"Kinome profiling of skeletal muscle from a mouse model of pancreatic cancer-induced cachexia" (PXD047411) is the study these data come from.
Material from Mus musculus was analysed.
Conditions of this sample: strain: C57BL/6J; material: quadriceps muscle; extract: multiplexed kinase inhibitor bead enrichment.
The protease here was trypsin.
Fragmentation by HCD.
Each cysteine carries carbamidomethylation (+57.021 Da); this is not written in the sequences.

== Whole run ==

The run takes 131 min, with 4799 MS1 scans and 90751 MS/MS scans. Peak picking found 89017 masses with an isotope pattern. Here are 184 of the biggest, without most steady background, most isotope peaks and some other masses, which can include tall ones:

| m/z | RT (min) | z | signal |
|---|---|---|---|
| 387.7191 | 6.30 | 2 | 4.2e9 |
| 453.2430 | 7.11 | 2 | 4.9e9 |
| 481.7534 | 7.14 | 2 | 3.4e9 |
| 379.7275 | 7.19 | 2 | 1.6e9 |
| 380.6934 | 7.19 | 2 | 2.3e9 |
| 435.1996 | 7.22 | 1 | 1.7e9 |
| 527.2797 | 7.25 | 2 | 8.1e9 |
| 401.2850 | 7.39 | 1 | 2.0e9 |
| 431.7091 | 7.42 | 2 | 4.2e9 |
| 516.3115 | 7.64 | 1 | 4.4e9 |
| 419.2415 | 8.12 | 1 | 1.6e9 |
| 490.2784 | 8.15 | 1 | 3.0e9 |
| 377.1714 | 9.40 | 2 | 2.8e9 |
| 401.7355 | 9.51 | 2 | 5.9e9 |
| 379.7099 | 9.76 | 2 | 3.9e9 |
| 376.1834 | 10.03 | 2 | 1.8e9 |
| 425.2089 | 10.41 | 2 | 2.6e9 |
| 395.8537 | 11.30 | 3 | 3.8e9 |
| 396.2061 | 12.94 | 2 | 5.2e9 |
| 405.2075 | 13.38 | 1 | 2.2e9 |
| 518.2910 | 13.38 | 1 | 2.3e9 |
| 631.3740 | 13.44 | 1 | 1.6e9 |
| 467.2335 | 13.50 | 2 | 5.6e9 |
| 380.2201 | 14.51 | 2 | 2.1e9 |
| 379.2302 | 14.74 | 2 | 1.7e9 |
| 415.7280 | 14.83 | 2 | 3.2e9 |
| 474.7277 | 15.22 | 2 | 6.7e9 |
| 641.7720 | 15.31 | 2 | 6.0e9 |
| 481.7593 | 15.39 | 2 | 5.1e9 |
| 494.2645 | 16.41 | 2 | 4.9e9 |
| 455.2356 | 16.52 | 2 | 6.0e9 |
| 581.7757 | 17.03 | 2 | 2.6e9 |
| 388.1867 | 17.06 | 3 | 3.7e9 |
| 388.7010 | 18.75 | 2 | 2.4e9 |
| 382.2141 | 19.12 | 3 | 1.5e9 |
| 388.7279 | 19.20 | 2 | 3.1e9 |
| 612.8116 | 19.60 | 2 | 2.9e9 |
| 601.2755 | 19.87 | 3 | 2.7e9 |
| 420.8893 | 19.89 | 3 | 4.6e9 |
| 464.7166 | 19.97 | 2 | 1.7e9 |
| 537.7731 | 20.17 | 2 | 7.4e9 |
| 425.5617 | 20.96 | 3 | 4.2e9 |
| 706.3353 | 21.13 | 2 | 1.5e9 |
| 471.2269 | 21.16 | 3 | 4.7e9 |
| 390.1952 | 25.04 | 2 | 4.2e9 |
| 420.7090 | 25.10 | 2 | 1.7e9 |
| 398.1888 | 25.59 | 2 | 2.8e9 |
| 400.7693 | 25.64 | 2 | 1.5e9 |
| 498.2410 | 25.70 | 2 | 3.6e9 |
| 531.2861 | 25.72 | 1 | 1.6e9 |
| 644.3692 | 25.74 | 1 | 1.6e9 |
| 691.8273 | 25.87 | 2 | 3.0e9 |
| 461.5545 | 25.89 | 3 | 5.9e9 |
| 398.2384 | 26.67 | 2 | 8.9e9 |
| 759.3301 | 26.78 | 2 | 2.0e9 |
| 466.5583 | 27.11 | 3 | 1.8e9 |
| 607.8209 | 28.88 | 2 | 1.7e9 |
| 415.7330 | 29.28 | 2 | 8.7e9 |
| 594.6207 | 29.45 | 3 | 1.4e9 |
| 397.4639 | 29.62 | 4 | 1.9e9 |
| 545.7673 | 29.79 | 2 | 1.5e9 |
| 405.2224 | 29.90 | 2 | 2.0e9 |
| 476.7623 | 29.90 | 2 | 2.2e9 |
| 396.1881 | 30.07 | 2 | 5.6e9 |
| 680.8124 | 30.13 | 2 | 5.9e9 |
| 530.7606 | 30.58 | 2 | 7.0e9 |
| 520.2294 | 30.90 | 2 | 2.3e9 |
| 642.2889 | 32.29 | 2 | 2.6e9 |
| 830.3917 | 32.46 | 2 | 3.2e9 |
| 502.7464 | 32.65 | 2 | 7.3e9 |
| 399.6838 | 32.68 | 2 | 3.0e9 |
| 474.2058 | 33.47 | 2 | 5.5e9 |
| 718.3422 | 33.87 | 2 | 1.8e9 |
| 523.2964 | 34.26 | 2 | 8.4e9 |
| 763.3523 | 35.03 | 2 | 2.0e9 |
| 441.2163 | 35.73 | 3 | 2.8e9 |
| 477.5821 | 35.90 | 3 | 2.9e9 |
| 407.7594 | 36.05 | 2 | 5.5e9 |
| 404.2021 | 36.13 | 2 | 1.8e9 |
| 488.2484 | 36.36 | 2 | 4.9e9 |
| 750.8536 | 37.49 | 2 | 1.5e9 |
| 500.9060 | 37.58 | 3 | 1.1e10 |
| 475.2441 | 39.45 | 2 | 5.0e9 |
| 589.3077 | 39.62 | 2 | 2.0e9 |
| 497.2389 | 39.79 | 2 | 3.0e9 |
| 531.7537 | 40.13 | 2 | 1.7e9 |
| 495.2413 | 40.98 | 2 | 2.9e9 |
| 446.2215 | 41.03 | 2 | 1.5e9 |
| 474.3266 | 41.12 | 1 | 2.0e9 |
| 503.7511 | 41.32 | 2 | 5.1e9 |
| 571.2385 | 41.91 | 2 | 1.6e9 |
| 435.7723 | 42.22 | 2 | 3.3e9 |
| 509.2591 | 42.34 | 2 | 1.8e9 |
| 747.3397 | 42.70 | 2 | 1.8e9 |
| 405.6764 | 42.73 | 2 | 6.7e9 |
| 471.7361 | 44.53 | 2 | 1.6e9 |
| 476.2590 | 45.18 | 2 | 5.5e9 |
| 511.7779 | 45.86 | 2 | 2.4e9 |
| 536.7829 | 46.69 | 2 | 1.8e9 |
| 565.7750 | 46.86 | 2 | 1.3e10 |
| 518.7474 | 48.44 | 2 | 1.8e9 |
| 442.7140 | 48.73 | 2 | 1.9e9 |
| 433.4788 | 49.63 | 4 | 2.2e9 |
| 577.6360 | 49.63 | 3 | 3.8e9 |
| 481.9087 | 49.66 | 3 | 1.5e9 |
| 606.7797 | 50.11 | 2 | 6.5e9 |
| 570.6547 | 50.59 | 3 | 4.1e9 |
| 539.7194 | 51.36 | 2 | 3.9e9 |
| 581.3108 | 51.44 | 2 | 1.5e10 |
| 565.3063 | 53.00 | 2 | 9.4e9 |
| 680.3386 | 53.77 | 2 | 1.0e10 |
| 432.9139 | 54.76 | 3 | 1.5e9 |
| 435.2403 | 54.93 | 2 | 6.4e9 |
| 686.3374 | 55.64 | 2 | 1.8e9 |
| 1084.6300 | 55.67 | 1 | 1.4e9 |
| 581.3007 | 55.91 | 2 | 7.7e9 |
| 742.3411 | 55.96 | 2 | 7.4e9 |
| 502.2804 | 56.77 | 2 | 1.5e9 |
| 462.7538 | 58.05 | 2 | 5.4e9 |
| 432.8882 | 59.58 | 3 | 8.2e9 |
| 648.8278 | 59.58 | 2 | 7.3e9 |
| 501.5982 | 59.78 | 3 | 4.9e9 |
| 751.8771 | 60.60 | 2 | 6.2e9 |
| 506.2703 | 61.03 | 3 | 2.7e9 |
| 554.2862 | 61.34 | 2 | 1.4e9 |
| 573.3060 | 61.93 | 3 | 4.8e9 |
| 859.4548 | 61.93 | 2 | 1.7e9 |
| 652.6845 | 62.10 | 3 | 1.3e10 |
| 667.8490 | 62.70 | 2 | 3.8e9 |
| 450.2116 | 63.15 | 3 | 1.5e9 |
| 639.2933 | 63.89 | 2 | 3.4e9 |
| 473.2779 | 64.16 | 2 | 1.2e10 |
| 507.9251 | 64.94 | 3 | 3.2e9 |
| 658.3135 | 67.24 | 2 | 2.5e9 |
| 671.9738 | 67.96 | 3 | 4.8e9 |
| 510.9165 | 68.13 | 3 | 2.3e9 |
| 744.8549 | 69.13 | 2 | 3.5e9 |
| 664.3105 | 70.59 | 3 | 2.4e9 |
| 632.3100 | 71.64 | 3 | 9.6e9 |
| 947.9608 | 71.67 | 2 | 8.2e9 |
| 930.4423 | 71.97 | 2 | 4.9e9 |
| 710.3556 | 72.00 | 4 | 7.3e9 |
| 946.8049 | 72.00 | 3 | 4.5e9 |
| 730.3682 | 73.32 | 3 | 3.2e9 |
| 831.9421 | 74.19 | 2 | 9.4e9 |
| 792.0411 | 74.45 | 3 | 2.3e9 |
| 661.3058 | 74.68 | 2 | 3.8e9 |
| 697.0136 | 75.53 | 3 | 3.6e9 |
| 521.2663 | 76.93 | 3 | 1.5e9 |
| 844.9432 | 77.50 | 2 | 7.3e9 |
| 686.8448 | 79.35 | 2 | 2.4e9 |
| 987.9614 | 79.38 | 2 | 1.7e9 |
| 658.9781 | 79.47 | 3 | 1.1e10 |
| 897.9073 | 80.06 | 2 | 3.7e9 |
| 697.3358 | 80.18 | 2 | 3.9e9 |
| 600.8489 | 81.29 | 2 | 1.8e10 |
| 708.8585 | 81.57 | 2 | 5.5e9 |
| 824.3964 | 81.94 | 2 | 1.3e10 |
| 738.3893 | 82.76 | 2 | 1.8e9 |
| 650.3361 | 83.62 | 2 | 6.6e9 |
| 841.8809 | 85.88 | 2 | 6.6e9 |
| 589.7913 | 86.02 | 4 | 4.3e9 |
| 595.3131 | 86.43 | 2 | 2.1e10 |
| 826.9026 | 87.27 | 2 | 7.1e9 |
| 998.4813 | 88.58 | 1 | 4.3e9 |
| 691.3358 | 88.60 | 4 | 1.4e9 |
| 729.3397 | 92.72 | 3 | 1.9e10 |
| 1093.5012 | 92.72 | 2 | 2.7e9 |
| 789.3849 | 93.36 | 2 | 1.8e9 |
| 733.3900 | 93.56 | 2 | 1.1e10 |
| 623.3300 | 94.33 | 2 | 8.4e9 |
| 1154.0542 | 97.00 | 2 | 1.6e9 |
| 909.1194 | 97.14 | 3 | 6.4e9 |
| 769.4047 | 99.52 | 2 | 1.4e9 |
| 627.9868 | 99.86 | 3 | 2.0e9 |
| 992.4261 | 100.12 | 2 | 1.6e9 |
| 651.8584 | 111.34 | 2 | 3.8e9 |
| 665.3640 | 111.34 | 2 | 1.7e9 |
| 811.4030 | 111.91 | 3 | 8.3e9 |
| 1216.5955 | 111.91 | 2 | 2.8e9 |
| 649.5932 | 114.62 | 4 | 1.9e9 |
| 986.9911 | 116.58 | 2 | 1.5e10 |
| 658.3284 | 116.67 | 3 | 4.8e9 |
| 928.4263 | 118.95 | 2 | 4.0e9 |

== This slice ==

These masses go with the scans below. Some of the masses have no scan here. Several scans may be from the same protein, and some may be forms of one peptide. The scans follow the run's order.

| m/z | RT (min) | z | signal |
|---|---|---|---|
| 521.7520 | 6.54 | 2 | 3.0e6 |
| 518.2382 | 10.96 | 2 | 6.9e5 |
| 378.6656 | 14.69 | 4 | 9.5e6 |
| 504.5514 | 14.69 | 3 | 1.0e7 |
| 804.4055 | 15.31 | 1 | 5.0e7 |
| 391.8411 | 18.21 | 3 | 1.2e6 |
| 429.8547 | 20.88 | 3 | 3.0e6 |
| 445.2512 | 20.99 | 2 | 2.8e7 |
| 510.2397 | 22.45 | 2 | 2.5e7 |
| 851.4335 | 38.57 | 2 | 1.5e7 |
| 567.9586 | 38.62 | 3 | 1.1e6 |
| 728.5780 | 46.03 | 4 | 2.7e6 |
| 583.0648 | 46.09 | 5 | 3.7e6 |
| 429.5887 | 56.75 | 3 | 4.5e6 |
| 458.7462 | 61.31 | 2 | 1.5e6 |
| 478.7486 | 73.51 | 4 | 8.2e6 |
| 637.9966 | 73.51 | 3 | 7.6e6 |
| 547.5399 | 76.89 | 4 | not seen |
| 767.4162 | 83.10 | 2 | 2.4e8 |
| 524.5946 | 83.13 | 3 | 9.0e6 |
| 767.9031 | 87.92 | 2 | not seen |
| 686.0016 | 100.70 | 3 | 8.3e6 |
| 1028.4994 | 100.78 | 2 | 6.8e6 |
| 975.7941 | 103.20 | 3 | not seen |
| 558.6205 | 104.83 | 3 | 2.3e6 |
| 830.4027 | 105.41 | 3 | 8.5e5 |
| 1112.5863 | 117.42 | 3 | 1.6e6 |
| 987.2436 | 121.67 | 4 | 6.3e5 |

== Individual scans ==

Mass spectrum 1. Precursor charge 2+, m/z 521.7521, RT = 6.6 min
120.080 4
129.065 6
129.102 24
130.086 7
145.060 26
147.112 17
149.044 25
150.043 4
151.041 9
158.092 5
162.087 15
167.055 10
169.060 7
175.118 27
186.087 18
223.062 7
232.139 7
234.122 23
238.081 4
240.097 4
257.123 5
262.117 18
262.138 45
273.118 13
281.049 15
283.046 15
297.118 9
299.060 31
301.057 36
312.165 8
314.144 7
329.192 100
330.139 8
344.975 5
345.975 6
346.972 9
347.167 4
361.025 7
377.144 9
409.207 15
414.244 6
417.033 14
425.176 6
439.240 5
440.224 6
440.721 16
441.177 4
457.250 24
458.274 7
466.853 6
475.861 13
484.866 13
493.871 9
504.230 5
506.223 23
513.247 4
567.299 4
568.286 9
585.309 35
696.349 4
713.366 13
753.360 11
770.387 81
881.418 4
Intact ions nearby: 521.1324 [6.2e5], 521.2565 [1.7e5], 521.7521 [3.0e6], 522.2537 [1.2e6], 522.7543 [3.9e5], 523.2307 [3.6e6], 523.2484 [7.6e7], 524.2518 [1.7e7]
Labelled peaks:
175.12  y1
232.14  y2
329.19  y3
457.25  y4
585.31  y5
713.37  y6
770.39  y7
145.06  b2
273.12  b3
330.14  b4
158.09  y1-17
312.17  y3-17
439.24  y4-18
440.22  y4-17
568.29  y5-17
753.36  y7-17
881.42  y8-17
186.09  internal-GQ
257.12  internal-QQ
314.14  internal-QGQ
Peptide: SGQGQQQPGR, 99%

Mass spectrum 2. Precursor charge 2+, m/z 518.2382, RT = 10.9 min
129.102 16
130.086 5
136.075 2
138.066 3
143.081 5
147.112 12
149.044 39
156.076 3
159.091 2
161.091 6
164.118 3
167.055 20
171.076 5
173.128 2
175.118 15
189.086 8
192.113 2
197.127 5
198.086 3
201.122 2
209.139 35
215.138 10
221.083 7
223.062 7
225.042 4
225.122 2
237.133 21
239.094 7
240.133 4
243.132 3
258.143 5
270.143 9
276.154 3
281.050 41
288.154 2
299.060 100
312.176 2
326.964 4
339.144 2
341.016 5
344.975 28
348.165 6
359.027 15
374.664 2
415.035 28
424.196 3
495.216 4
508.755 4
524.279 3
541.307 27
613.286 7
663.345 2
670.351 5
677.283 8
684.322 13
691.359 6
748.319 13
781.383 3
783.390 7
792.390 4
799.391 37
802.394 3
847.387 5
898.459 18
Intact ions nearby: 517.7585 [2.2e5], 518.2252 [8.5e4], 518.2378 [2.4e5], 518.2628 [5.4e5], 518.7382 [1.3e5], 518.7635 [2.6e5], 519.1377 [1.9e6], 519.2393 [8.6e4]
Labelled peaks:
175.12  y1
312.18  y2
677.28  y5
339.14  y5^2+
748.32  y6
374.66  y6^2+
847.39  y7
424.20  y7^2+
189.09  b2
288.15  b3
613.29  y5-64
684.32  y6-64
783.39  y7-64
171.08  b2-18
270.14  b3-18
161.09  a2
Peptide: STVASM[+15.9949]MHR, 55%; STVASMM[+15.9949]HR, 30%
The doubt is over which residue is modified.

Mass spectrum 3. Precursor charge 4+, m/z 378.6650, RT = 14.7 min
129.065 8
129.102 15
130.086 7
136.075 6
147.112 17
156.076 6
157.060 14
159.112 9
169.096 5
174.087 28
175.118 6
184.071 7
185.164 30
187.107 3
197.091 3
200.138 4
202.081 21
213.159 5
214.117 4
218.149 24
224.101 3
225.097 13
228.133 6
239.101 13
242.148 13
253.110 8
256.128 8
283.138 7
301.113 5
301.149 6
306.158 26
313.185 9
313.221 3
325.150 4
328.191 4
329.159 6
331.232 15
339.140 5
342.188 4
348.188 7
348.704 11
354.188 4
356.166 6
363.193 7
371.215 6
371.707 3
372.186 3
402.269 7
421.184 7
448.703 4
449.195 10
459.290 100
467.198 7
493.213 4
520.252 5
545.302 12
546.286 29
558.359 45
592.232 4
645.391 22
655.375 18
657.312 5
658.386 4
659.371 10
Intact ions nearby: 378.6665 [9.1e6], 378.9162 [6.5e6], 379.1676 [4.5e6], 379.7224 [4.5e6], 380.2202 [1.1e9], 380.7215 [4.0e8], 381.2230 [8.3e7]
Labelled peaks:
175.12  y1
306.16  y2
421.18  y3
520.25  y4
657.31  y5
329.16  y5^2+
225.10  b2
339.14  b3
467.20  b4
448.70  y7-18^2+
Peptide: SHNQMQEHVDMR, 90%

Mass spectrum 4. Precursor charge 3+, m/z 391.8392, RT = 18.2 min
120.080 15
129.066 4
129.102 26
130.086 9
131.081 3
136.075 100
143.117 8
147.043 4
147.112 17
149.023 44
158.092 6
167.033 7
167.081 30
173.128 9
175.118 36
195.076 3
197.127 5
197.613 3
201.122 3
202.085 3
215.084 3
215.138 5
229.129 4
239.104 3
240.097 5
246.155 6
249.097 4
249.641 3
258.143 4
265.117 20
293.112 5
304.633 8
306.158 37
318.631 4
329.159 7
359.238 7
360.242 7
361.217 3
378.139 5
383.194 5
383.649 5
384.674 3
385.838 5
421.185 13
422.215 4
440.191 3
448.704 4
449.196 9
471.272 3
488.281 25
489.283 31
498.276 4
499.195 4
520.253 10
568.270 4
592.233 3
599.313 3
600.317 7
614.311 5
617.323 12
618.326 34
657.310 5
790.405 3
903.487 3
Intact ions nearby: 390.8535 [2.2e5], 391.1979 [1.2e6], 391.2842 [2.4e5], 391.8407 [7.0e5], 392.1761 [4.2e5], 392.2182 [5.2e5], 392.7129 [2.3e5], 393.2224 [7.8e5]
Against scan 3, this peptide measures about 338.14 Da lighter. Shared peaks include scan 3's y1, y2, y3, y4, y5 and y5^2+.
Labelled peaks:
175.12  y1
306.16  y2
421.19  y3
520.25  y4
657.31  y5
329.16  y5^2+
158.09  y1-17
384.67  y6-18^2+
448.70  y7-18^2+
449.20  y7-17^2+
499.20  b4-18
318.63  b5-18^2+
385.84  p-18^3+
Peptide: QMQEHVDMR, 99%

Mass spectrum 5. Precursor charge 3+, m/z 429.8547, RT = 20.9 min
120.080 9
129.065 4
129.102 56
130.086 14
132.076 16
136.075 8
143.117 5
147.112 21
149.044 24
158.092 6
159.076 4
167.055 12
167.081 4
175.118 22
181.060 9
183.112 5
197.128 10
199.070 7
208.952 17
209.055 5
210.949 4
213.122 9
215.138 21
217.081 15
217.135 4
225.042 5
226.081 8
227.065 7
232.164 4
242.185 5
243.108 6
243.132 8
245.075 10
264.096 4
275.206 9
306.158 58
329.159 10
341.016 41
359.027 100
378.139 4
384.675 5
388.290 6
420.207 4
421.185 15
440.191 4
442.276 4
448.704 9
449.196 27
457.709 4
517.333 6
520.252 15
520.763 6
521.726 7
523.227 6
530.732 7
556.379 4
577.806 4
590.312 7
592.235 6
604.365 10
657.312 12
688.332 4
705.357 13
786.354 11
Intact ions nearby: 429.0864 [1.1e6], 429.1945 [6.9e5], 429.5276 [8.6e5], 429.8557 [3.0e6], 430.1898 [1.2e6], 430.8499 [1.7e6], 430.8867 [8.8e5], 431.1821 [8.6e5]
Compared with scan 4, the neutral mass is about 114.05 Da heavier. Shared peaks include scan 4's y1, y2, y3, y4, y5 and y5^2+.
Labelled peaks:
175.12  y1
306.16  y2
421.19  y3
520.25  y4
657.31  y5
329.16  y5^2+
786.35  y6
457.71  y7^2+
523.23  y8^2+
243.11  b2
158.09  y1-17
384.68  y6-18^2+
448.70  y7-18^2+
449.20  y7-17^2+
226.08  b2-17
Peptide: NQMQEHVDMR, 99%

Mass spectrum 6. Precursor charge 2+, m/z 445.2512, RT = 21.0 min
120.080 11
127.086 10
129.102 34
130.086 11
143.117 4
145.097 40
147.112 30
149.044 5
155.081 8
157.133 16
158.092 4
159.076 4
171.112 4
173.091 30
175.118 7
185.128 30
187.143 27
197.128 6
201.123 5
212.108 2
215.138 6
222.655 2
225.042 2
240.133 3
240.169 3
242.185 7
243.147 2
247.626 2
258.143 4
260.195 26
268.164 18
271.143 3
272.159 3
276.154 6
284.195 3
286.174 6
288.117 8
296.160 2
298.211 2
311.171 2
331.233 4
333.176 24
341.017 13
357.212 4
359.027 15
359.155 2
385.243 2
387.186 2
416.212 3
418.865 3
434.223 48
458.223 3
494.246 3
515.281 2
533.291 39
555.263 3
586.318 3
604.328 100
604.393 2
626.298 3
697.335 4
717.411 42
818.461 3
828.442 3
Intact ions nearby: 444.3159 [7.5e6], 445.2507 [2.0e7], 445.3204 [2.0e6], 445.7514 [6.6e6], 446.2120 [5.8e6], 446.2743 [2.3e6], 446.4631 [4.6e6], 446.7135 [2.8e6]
Labelled peaks:
147.11  y1
276.15  y2
333.18  y3
434.22  y4
533.29  y5
604.33  y6
717.41  y7
818.46  y8
173.09  b2
286.17  b3
357.21  b4
129.10  y1-18
130.09  y1-17
258.14  y2-18
416.21  y4-18
515.28  y5-18
586.32  y6-18
155.08  b2-18
268.16  b3-18
145.10  a2
143.12  internal-AV-28
157.13  internal-IA-28
159.08  internal-TG
171.11  internal-AV
185.13  internal-IA
187.14  internal-TI-28
197.13  internal-TI-18
201.12  internal-VT
215.14  internal-TI
272.16  internal-AVT
284.20  internal-IAV
288.12  internal-TGE
385.24  internal-TIAV
387.19  internal-VTGE
Peptide: ATIAVTGEK, 99%

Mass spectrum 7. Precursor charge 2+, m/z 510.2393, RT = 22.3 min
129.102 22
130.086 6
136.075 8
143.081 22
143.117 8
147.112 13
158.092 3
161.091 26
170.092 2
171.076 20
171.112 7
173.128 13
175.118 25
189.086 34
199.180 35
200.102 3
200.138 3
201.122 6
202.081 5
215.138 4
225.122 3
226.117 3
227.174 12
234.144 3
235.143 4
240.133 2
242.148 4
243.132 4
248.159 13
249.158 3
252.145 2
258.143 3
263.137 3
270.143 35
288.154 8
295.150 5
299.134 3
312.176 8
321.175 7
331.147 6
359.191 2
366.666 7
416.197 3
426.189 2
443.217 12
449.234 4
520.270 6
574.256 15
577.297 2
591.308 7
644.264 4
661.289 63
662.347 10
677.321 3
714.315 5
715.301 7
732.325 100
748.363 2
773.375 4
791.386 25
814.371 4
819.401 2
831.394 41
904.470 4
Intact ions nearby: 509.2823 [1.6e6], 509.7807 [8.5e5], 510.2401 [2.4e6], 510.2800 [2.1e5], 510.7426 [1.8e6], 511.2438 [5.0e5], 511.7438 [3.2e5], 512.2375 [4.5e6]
Labelled peaks:
175.12  y1
312.18  y2
443.22  y3
574.26  y4
661.29  y5
331.15  y5^2+
732.33  y6
366.67  y6^2+
831.39  y7
416.20  y7^2+
189.09  b2
288.15  b3
359.19  b4
158.09  y1-17
295.15  y2-17
426.19  y3-17
644.26  y5-17
714.32  y6-18
715.30  y6-17
814.37  y7-17
171.08  b2-18
270.14  b3-18
161.09  a2
143.12  internal-VA-28
171.11  internal-VA
173.13  internal-TV-28
201.12  internal-TV
240.13  internal-VAS-18
258.14  internal-VAS
Peptide: STVASMMHR, 99%
Likely co-fragmented peptide: LLEAAAQSSK [z=2] - y1 147.11, b2 227.17, y2 234.14, y3 321.18, y4 449.23, y5 520.27, y6 591.31, y7 662.35, y8 791.39, y9 904.47

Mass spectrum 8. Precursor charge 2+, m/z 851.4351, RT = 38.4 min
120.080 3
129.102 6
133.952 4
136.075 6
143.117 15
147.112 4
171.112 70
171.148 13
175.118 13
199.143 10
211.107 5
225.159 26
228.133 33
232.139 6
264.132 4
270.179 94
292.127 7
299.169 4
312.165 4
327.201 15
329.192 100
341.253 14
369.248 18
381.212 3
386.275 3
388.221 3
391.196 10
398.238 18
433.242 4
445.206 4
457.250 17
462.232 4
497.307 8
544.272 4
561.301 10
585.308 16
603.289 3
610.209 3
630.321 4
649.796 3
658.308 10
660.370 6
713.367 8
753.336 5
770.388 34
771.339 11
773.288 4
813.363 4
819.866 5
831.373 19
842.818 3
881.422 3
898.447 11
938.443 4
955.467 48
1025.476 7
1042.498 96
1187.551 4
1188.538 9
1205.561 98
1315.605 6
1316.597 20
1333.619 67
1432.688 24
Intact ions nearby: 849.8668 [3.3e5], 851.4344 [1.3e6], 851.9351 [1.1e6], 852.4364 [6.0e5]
Against scan 1, the neutral mass is about 659.37 Da heavier. Shared peaks include scan 1's y1, y2, y3, y4, y5, y6 and y7.
Labelled peaks:
175.12  y1
232.14  y2
329.19  y3
457.25  y4
585.31  y5
713.37  y6
770.39  y7
898.45  y8
955.47  y9
1042.50  y10
1205.56  y11
603.29  y11^2+
1333.62  y12
1432.69  y13
171.11  b2
270.18  b3
369.25  b4
497.31  b5
660.37  b6
312.17  y3-17
881.42  y8-17
938.44  y9-17
1025.48  y10-17
1187.55  y11-18
1188.54  y11-17
1315.61  y12-18
1316.60  y12-17
658.31  y12-18^2+
143.12  a2
341.25  a4
171.15  internal-VV-28
199.14  internal-VV
228.13  internal-VQ
264.13  internal-QY-28
292.13  internal-QY
327.20  internal-VVQ
391.20  internal-VQY
398.24  internal-AVVQ
136.08  immonium Y
Peptide: VAVVQYSGQGQQQPGR, 99%

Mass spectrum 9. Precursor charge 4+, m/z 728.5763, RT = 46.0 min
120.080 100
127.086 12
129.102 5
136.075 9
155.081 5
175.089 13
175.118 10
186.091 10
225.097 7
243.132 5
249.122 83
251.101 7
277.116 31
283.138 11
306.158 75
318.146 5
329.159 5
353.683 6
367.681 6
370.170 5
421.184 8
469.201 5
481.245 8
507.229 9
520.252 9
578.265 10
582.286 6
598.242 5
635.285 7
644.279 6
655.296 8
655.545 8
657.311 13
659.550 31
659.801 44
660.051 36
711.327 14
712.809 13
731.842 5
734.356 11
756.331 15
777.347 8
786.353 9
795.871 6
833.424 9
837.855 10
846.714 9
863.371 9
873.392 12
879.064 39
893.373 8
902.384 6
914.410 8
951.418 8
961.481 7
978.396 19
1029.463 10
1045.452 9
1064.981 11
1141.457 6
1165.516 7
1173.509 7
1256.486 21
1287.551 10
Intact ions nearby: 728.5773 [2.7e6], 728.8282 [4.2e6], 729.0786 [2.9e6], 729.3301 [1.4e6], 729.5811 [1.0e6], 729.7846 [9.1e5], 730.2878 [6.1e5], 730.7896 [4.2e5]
Against scan 3, this peptide measures about 1399.65 Da heavier. Shared peaks include scan 3's y1, y2, y3, y4, y5 and y5^2+.
Labelled peaks:
175.12  y1
306.16  y2
421.18  y3
520.25  y4
657.31  y5
329.16  y5^2+
786.35  y6
914.41  y7
1045.45  y8
1173.51  y9
1287.55  y10
644.28  y10^2+
712.81  y11^2+
756.33  y12^2+
837.86  y13^2+
951.42  y15^2+
1029.46  y17^2+
1064.98  y18^2+
846.71  y22^3+
635.29  y22^4+
879.06  y23^3+
659.55  y23^4+
277.12  b2
249.12  a2
127.09  internal-PG-28
155.08  internal-PG
225.10  internal-SH
251.10  internal-YS
283.14  internal-PGQ
370.17  internal-PGQS
507.23  internal-PGQSH
578.27  internal-PGQSHA
120.08  immonium F
136.08  immonium Y
659.80  y23^4+ isotope
660.05  y23^4+ 2nd isotope
Peptide: FEPGQSHAGVVQYSHNQMQEHVDMR, 99%

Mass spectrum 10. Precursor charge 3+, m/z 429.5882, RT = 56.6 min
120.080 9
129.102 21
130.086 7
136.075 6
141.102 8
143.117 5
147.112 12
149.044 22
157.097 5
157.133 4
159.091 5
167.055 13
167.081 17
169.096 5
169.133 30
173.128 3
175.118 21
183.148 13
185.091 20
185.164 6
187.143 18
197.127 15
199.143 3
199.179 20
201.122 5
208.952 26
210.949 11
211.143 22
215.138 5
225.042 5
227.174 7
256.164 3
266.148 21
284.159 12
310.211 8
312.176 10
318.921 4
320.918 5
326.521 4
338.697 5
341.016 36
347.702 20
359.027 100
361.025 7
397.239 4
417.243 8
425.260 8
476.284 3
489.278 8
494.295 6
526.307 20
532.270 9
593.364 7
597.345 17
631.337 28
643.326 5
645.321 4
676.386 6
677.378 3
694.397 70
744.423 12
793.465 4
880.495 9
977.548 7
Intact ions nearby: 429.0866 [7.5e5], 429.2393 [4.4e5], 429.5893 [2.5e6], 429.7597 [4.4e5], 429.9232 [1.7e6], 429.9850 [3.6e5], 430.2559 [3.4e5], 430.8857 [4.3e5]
Labelled peaks:
175.12  y1
312.18  y2
425.26  y3
526.31  y4
597.35  y5
694.40  y6
347.70  y6^2+
793.47  y7
397.24  y7^2+
880.50  y8
977.55  y9
489.28  y9^2+
326.52  y9^3+
211.14  b2
310.21  b3
494.30  b5
593.36  b6
676.39  y6-18
338.70  y6-18^2+
476.28  b5-18
183.15  a2
266.15  internal-VPS-18
284.16  internal-VPS
Peptide: LPVPSVPATIHR, 99%

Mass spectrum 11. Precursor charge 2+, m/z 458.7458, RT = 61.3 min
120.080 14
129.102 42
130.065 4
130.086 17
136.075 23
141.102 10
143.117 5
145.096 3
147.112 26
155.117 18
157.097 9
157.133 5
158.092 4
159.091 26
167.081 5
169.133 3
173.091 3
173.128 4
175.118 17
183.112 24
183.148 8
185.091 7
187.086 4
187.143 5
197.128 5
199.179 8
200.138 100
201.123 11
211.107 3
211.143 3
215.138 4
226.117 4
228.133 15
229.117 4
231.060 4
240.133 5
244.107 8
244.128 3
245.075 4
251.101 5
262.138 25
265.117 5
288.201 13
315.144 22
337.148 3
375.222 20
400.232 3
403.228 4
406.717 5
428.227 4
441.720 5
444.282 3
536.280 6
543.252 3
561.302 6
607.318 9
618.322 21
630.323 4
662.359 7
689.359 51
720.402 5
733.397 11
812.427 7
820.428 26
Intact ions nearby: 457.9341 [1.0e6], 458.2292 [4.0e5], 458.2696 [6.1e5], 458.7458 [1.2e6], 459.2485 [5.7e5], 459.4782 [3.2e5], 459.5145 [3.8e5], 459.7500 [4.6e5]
Labelled peaks:
147.11  y1
262.14  y2
375.22  y3
561.30  y4
618.32  y5
689.36  y6
228.13  b2
129.10  y1-18
130.09  y1-17
244.13  y2-18
211.11  b2-17
200.14  a2
201.12  internal-LD-28
229.12  internal-LD
244.11  internal-GW
315.14  internal-AGW
428.23  internal-IAGW
159.09  immonium W
Peptide: NIAGWLDK, 99%

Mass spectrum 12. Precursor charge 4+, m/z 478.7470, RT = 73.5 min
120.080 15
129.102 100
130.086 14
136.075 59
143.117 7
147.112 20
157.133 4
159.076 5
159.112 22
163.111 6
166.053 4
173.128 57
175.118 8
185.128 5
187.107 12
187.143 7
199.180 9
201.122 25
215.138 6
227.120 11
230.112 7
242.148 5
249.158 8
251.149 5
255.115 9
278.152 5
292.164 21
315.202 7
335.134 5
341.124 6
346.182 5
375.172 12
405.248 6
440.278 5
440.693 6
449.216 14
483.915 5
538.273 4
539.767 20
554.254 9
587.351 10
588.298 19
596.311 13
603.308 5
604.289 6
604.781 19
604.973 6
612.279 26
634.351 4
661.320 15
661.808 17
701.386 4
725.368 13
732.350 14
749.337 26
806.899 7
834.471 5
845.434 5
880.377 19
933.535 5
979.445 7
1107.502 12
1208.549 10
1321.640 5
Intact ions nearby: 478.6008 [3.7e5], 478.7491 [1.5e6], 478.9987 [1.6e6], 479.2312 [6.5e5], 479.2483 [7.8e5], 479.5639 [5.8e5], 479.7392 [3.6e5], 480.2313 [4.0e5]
Labelled peaks:
147.11  y1
278.15  y2
449.22  y4
612.28  y5
749.34  y6
375.17  y6^2+
880.38  y7
440.69  y7^2+
979.45  y8
1107.50  y10
554.25  y10^2+
1208.55  y11
604.78  y11^2+
1321.64  y12
661.32  y12^2+
725.37  y13^2+
483.92  y13^3+
806.90  y14^2+
538.27  y14^3+
604.97  y16^3+
187.11  b2
933.54  b9
129.10  y1-18
130.09  y1-17
159.11  a2
159.08  internal-TG
173.13  internal-SI-28
187.14  internal-LT-28
201.12  internal-SI
215.14  internal-LT
230.11  internal-TGA
292.16  internal-YK
335.13  internal-YGN
405.25  internal-IYK
136.08  immonium Y
Peptide: VSIYKLTGAVMHYGNMK, 99%

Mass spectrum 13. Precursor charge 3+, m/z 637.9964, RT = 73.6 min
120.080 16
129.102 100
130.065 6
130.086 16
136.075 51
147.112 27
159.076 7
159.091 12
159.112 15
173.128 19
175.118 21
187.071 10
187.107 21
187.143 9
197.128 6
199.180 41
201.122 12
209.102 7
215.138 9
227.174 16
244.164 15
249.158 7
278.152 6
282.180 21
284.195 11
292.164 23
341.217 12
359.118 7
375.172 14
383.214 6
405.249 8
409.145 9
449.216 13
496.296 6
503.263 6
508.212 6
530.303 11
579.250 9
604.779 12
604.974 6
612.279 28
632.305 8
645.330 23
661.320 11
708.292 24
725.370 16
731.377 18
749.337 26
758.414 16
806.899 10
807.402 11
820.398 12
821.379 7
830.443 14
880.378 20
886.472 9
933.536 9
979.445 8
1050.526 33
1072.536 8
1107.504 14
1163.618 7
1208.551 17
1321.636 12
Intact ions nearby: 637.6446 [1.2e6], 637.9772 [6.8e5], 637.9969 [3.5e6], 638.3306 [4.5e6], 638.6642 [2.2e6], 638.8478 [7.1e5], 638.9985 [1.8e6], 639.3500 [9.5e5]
The same neutral mass as scan 12, in a different charge state and at about the same time. The peaks in common include scan 12's y10, y11, y11^2+, y12, y12^2+, y13^2+, y14^2+ and y16^3+.
Labelled peaks:
147.11  y1
278.15  y2
449.22  y4
612.28  y5
749.34  y6
375.17  y6^2+
880.38  y7
979.45  y8
1107.50  y10
1208.55  y11
604.78  y11^2+
1321.64  y12
661.32  y12^2+
725.37  y13^2+
806.90  y14^2+
604.97  y16^3+
187.11  b2
933.54  b9
129.10  y1-18
130.09  y1-17
282.18  b3-18
159.11  a2
405.25  internal-IYK
136.08  immonium Y
807.40  y14^2+ isotope
Peptide: VSIYKLTGAVMHYGNMK, 99%
Likely co-fragmented peptide: ILGYVVEMQPK [z=2] - b2 227.17, y2 244.16, b3 284.20, y4 503.26, y5 632.31, y6 731.38, y7 830.44, y9 1050.53

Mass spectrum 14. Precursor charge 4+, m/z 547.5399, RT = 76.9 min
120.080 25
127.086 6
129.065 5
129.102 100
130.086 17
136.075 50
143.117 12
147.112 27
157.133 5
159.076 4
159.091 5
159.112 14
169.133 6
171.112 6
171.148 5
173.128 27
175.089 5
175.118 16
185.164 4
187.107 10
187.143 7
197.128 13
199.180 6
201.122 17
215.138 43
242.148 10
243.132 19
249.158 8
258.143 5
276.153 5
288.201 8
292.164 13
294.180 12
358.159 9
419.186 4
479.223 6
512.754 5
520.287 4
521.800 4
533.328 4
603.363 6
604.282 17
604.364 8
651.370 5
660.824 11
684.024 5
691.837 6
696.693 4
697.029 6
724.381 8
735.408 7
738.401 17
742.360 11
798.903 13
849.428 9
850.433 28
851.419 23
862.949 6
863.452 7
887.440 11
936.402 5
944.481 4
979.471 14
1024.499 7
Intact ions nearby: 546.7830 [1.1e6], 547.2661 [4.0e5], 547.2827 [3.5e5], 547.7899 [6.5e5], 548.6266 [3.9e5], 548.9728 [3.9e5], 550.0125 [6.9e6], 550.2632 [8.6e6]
Compared with scan 13, this peptide measures about 275.16 Da heavier. Recurring here: scan 13's b2 and y1. Shifted by that mass, divided by the ion's charge: that scan's y4 to 724.38 (y6 here), y5 to 887.44 (y7 here), y6 to 1024.50 (y8 here), y6^2+ to 512.75 (y8^2+ here), y11^2+ to 742.36 (y13^2+ here).
Labelled peaks:
147.11  y1
294.18  y2
724.38  y6
887.44  y7
1024.50  y8
512.75  y8^2+
691.84  y12^2+
742.36  y13^2+
798.90  y14^2+
862.95  y15^2+
944.48  y16^2+
696.69  y18^3+
187.11  b2
129.10  y1-18
130.09  y1-17
159.11  a2
120.08  immonium F
136.08  immonium Y
697.03  y18^3+ isotope
863.45  y15^2+ isotope
Peptide: VSIYKLTGAVMHYGNMKFK, 99%

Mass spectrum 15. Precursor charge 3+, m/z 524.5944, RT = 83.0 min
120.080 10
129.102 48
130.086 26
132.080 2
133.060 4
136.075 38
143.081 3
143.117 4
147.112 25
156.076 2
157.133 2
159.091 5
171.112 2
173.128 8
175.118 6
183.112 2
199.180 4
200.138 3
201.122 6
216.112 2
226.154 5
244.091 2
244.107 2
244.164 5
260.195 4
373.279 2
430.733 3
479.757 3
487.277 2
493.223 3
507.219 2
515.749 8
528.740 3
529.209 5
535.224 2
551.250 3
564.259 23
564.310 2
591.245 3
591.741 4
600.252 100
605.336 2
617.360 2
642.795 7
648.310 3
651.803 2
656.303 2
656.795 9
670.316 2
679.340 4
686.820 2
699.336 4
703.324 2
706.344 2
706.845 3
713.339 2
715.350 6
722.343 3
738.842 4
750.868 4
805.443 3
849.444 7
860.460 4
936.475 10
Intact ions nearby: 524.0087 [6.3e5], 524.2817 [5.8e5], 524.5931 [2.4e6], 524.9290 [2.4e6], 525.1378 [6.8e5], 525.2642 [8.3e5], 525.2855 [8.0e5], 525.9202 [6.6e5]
Labelled peaks:
147.11  y1
260.20  y2
373.28  y3
715.35  y12^2+
750.87  y13^2+
143.08  b2
129.10  y1-18
130.09  y1-17
706.34  y12-18^2+
136.08  immonium Y
706.85  y12-18^2+ isotope
Peptide: AAYLQNLNSADLLK + a calcium ion in place of two protons (+37.947 Da) (site open), 40%

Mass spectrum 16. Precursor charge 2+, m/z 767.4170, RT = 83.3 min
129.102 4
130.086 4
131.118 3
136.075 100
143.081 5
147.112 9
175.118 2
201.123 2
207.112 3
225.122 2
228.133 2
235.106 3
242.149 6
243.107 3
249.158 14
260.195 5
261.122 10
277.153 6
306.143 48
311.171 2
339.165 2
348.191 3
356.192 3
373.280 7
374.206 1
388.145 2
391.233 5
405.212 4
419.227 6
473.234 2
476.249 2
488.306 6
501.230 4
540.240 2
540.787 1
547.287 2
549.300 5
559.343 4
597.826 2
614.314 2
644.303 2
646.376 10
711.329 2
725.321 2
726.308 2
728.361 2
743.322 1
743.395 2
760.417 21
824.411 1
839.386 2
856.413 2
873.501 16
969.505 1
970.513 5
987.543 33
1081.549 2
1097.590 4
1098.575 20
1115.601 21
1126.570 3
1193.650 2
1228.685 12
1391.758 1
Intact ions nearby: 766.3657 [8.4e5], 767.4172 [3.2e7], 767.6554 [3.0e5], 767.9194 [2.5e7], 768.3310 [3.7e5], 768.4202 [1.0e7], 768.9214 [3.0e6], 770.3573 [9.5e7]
Labelled peaks:
147.11  y1
260.20  y2
373.28  y3
488.31  y4
559.34  y5
646.38  y6
760.42  y7
873.50  y8
987.54  y9
1115.60  y10
1228.69  y11
1391.76  y12
143.08  b2
306.14  b3
419.23  b4
547.29  b5
129.10  y1-18
130.09  y1-17
743.40  y7-17
970.51  y9-17
1097.59  y10-18
1098.58  y10-17
549.30  y10-18^2+
644.30  b6-17
391.23  a4
207.11  internal-AY-28
228.13  internal-NL
235.11  internal-AY
242.15  internal-LQ
243.11  internal-QN
249.16  internal-YL-28
277.15  internal-YL
348.19  internal-AYL
356.19  internal-LQN
388.15  internal-NSAD
405.21  internal-YLQ
476.25  internal-AYLQ
136.08  immonium Y
Peptide: AAYLQNLNSADLLK, 99%

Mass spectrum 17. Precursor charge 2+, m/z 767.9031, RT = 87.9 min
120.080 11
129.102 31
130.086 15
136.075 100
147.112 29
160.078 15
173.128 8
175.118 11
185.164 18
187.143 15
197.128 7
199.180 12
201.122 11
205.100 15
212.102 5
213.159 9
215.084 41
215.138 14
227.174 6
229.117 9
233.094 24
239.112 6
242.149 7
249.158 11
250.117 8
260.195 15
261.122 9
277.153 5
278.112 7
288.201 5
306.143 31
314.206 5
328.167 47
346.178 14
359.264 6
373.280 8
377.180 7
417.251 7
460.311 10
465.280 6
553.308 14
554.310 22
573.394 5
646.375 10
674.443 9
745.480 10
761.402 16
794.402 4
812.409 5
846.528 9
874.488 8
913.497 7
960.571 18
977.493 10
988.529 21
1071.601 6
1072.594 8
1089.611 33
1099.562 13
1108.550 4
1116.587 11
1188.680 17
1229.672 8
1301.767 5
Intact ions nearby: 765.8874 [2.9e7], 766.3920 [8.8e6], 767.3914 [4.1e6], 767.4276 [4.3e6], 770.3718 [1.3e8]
Compared with scan 16, this peptide measures about 0.97 Da heavier. The peaks in common include scan 16's b3, y1, y2, y3 and y6. Shifted by that mass: that scan's y7 to 761.40, y8 to 874.49, y9 to 988.53, y10 to 1116.59, y11 to 1229.67.
Labelled peaks:
147.11  y1
260.20  y2
373.28  y3
646.38  y6
761.40  y7
874.49  y8
988.53  y9
1116.59  y10
1229.67  y11
306.14  b3
129.10  y1-18
130.09  y1-17
1099.56  y10-17
136.08  immonium Y
Peptide: AAYLQNLN[+0.9840]SADLLK, 99%

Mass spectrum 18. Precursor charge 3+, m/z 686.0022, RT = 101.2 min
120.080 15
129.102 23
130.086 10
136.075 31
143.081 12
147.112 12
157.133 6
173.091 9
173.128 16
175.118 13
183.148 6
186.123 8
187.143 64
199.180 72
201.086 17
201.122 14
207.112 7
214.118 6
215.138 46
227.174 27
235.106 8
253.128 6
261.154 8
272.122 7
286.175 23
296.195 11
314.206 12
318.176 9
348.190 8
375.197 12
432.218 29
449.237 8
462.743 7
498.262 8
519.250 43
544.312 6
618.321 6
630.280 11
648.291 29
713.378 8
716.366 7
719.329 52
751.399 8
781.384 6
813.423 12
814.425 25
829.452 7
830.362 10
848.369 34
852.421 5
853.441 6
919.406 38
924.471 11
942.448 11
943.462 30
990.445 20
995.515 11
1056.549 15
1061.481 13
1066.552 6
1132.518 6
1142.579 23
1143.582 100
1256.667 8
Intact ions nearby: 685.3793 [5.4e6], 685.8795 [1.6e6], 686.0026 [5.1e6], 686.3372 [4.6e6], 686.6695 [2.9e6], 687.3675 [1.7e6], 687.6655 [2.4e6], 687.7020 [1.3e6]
Labelled peaks:
147.11  y1
261.15  y3
318.18  y4
375.20  y5
432.22  y6
519.25  y7
648.29  y8
719.33  y9
848.37  y10
919.41  y11
990.45  y12
1061.48  y13
1132.52  y14
215.14  b2
286.18  b3
449.24  b4
853.44  b8
924.47  b9
995.52  b10
1066.55  b11
129.10  y1-18
130.09  y1-17
186.12  y2-18
630.28  y8-18
830.36  y10-18
544.31  b5-18
187.14  a2
143.08  internal-AA
173.09  internal-AE-28
201.09  internal-AE
207.11  internal-AY-28
214.12  internal-AAA
235.11  internal-AY
272.12  internal-AAE
348.19  internal-LAY
120.08  immonium F
136.08  immonium Y
Peptide: TLAYLFSGAAAAAEAESGGGGGK, 99%

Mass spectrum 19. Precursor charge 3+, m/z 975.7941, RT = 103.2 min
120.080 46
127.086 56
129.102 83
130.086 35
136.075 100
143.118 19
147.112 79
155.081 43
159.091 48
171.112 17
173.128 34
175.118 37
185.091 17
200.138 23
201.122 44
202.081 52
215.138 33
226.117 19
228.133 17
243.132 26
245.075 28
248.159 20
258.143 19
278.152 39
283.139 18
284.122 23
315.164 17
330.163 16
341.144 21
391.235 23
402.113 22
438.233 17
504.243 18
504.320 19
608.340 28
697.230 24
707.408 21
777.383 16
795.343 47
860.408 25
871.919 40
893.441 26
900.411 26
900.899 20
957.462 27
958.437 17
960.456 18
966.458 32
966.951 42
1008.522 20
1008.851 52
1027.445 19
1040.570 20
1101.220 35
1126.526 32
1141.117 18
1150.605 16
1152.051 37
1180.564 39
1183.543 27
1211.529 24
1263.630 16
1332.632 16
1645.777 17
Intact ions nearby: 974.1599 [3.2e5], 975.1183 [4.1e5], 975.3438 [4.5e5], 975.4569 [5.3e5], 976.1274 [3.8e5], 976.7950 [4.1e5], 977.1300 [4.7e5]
Labelled peaks:
147.11  y1
278.15  y2
391.24  y3
504.32  y4
1263.63  y10
1645.78  y14
871.92  y15^2+
1152.05  y21^2+
1180.56  y22^2+
155.08  b2
284.12  b3
341.14  b4
1126.53  b12
1183.54  b13
1211.53  b24^2+
129.10  y1-18
130.09  y1-17
127.09  a2
283.14  internal-GPQ
Peptide: GPEGPQGPP[+15.9949]GHVGPP[+15.9949]GPDECEILDIIMK, 65%

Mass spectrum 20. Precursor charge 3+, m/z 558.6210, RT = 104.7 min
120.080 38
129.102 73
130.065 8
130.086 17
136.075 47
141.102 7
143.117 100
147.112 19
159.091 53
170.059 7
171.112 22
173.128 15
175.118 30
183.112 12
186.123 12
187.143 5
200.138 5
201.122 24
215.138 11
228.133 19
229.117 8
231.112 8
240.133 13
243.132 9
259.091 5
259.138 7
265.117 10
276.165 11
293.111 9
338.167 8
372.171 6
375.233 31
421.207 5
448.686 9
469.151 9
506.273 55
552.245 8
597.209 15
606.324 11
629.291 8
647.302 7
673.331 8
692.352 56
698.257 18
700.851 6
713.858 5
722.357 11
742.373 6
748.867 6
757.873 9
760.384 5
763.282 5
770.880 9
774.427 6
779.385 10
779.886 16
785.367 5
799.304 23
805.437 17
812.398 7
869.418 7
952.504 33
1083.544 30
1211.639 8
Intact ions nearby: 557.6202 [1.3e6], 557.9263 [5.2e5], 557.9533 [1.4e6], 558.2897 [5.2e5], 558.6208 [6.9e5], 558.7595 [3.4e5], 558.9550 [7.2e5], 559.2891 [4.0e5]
Labelled peaks:
175.12  y1
276.17  y2
375.23  y3
506.27  y4
692.35  y5
805.44  y6
952.50  y7
1083.54  y8
1211.64  y9
606.32  y9^2+
171.11  b2
722.36  b6
869.42  b7
259.14  y2-17
338.17  y5-17^2+
143.12  a2
173.13  internal-VT-28
183.11  internal-VT-18
201.12  internal-VT
265.12  internal-YE-28
293.11  internal-YE
421.21  internal-YEK
552.25  internal-YEKM
120.08  immonium F
136.08  immonium Y
159.09  immonium W
Peptide: AVYEKMFLWMVTR, 99%

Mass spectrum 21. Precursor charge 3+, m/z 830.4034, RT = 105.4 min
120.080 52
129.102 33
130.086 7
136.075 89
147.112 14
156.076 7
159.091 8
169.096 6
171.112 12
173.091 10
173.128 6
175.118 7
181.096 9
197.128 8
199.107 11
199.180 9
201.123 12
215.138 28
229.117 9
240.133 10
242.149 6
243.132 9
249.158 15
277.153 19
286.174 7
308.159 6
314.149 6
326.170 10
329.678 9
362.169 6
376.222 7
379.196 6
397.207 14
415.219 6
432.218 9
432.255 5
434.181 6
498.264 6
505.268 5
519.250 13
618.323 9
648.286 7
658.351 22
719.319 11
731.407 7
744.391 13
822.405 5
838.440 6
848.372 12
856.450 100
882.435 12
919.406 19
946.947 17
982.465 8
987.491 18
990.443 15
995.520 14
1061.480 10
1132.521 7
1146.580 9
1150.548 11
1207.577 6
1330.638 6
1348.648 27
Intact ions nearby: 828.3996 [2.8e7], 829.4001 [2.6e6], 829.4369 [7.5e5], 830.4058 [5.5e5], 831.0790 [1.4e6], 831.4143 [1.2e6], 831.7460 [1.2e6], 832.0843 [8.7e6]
Compared with scan 18, the neutral mass is about 433.20 Da heavier. Recurring here: scan 18's y6, y7, y8, y10, y11, y12, y13 and y14. Shifted by that mass: scan 18's b4 to 882.44 (b8 here).
Labelled peaks:
147.11  y1
432.22  y6
519.25  y7
648.29  y8
848.37  y10
919.41  y11
990.44  y12
1061.48  y13
1132.52  y14
882.44  b8
995.52  b9
498.26  b9^2+
129.10  y1-18
130.09  y1-17
286.17  internal-TLA
120.08  immonium F
136.08  immonium Y
Peptide: SSMKTLAYLFSGAAAAAEAESGGGGGK, 90%

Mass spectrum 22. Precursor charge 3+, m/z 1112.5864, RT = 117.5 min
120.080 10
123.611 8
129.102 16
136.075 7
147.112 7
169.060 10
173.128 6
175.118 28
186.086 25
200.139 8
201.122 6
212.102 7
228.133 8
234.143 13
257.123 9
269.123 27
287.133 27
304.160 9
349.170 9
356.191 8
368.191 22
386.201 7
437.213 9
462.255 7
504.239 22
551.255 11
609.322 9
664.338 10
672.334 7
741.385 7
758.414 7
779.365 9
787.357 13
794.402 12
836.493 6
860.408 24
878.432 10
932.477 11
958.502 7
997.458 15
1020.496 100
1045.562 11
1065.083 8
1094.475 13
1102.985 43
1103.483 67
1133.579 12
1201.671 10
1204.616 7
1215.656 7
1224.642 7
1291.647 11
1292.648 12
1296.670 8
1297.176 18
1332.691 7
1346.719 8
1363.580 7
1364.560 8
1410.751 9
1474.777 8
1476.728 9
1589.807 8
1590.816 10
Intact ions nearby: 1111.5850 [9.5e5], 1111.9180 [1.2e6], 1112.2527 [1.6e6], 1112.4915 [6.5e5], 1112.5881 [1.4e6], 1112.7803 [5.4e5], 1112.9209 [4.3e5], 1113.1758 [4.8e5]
Labelled peaks:
175.12  y1
1215.66  y21^2+
1297.18  y22^2+
1346.72  y23^2+
1410.75  y24^2+
1474.78  y25^2+
186.09  b2
287.13  b3
386.20  b4
741.39  b7
1204.62  b11
169.06  b2-17
269.12  b3-18
368.19  b4-18
120.08  immonium F
136.08  immonium Y
Peptide: GQTVQQVYNSVGALAKAVYEKM[+15.9949]FLWMVTR via the M+2 peak, 50%; GQTVQQVYNSVGALAKAVYEKMFLWM[+15.9949]VTR via the M+2 peak, 40%
The doubt is over which residue is modified.

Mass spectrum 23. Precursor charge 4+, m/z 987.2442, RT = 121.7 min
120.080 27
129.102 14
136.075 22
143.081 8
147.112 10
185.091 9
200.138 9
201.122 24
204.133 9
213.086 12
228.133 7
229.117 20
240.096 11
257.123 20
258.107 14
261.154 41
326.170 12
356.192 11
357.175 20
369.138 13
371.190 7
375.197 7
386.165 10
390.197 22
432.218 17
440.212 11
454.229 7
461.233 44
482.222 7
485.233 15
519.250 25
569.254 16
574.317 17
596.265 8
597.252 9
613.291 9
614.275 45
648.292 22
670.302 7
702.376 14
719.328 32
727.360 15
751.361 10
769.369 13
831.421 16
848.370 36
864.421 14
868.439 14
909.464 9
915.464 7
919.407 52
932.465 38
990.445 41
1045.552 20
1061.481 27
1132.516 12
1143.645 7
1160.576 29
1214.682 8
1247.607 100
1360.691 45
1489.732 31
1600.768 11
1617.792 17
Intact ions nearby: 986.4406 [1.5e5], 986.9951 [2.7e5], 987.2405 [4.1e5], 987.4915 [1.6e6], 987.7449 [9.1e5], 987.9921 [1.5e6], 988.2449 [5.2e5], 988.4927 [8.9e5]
Relative to scan 21, the neutral mass is about 1456.76 Da heavier. The peaks in common include scan 21's y6, y7, y8, y10, y11, y12, y13 and y14.
Labelled peaks:
147.11  y1
204.13  y2
261.15  y3
375.20  y5
432.22  y6
519.25  y7
648.29  y8
719.33  y9
848.37  y10
919.41  y11
990.45  y12
1061.48  y13
1132.52  y14
213.09  b2
326.17  b3
440.21  b4
569.25  b5
670.30  b6
769.37  b7
868.44  b8
129.10  y1-18
751.36  b7-18
185.09  a2
143.08  internal-AA
201.12  internal-TV
357.18  internal-LNE
454.23  internal-PLNE
120.08  immonium F
136.08  immonium Y
Peptide: DPLNETVVGLYQKSSMKTLAYLFSGAAAAAEAESGGGGGK, 99%
Likely co-fragmented peptide: NLQQEISDLTEQIAEGGK [z=2] - b2 228.13, b3 356.19, y4 390.20, y5 461.23, y6 574.32, b5 613.29, y7 702.38, y8 831.42, y9 932.47, y10 1045.55, y11 1160.58, y12 1247.61, y13 1360.69, y14 1489.73, y15 1617.79

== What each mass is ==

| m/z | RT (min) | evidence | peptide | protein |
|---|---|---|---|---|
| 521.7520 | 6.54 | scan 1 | SGQGQQQPGR | Col6a1 |
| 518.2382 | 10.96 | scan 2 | STVASM[+15.9949]MHR (site uncertain) | Camk2b (or a close relative) |
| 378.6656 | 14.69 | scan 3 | SHNQMQEHVDMR | Col6a1 |
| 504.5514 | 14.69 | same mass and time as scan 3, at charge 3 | SHNQMQEHVDMR | Col6a1 |
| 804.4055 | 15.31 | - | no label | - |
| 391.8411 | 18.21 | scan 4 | QMQEHVDMR | Col6a1 |
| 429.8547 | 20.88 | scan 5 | NQMQEHVDMR | Col6a1 |
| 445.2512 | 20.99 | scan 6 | ATIAVTGEK | Myh1 |
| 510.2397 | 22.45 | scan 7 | STVASMMHR | Camk2b (or a close relative) |
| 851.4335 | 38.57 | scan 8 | VAVVQYSGQGQQQPGR | Col6a1 |
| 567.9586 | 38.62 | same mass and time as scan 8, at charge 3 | VAVVQYSGQGQQQPGR | Col6a1 |
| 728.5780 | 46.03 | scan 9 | FEPGQSHAGVVQYSHNQMQEHVDMR | Col6a1 |
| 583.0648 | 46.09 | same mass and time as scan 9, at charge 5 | FEPGQSHAGVVQYSHNQMQEHVDMR | Col6a1 |
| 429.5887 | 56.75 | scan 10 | LPVPSVPATIHR | Cpt1b |
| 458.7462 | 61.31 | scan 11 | NIAGWLDK | Myh1 |
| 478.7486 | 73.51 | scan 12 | VSIYKLTGAVMHYGNMK | Myh1 (or a close relative) |
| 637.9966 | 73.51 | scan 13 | VSIYKLTGAVMHYGNMK | Myh1 (or a close relative) |
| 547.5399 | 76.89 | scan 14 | VSIYKLTGAVMHYGNMKFK | Myh1 (or a close relative) |
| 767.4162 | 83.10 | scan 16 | AAYLQNLNSADLLK | Myh1 |
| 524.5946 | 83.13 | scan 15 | AAYLQNLNSADLLK plus a calcium ion in place of two protons (+37.947 Da), site not determined (only a guess) | Myh1, if the peptide is right |
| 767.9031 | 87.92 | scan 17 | AAYLQNLN[+0.9840]SADLLK | Myh1 |
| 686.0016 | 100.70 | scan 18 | TLAYLFSGAAAAAEAESGGGGGK | Myh1 |
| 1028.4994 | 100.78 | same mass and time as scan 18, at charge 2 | TLAYLFSGAAAAAEAESGGGGGK | Myh1 |
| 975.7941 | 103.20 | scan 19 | GPEGPQGPP[+15.9949]GHVGPP[+15.9949]GPDECEILDIIMK (uncertain) | Col6a1, if the peptide is right |
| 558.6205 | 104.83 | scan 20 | AVYEKMFLWMVTR | Myh1 (or a close relative) |
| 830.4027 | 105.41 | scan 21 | SSMKTLAYLFSGAAAAAEAESGGGGGK | Myh1 |
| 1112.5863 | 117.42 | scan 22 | GQTVQQVYNSVGALAKAVYEKM[+15.9949]FLWMVTR via the M+2 peak (site uncertain) | Myh1 |
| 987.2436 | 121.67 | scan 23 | DPLNETVVGLYQKSSMKTLAYLFSGAAAAAEAESGGGGGK | Myh1 |

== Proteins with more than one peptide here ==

- Scans 1, 3, 4, 5, 8 and 9: 6 peptides of Collagen alpha-1(VI) chain (Col6a1, Q04857). These scans cover residues 652-676 and 870-885 of its 1025 residues. Scan 19 may belong here too.
- Scans 6, 11, 12, 13, 14, 16, 17, 18, 20, 21, 22 and 23: 10 peptides of Myosin-1 (Myh1, Q5SX40). These scans cover residues 197-205, 350-368, 387-400, 417-445, 592-599 and 602-641 of its 1942 residues. 3 of the peptides could also come from a close relative. Scan 15 may belong here too.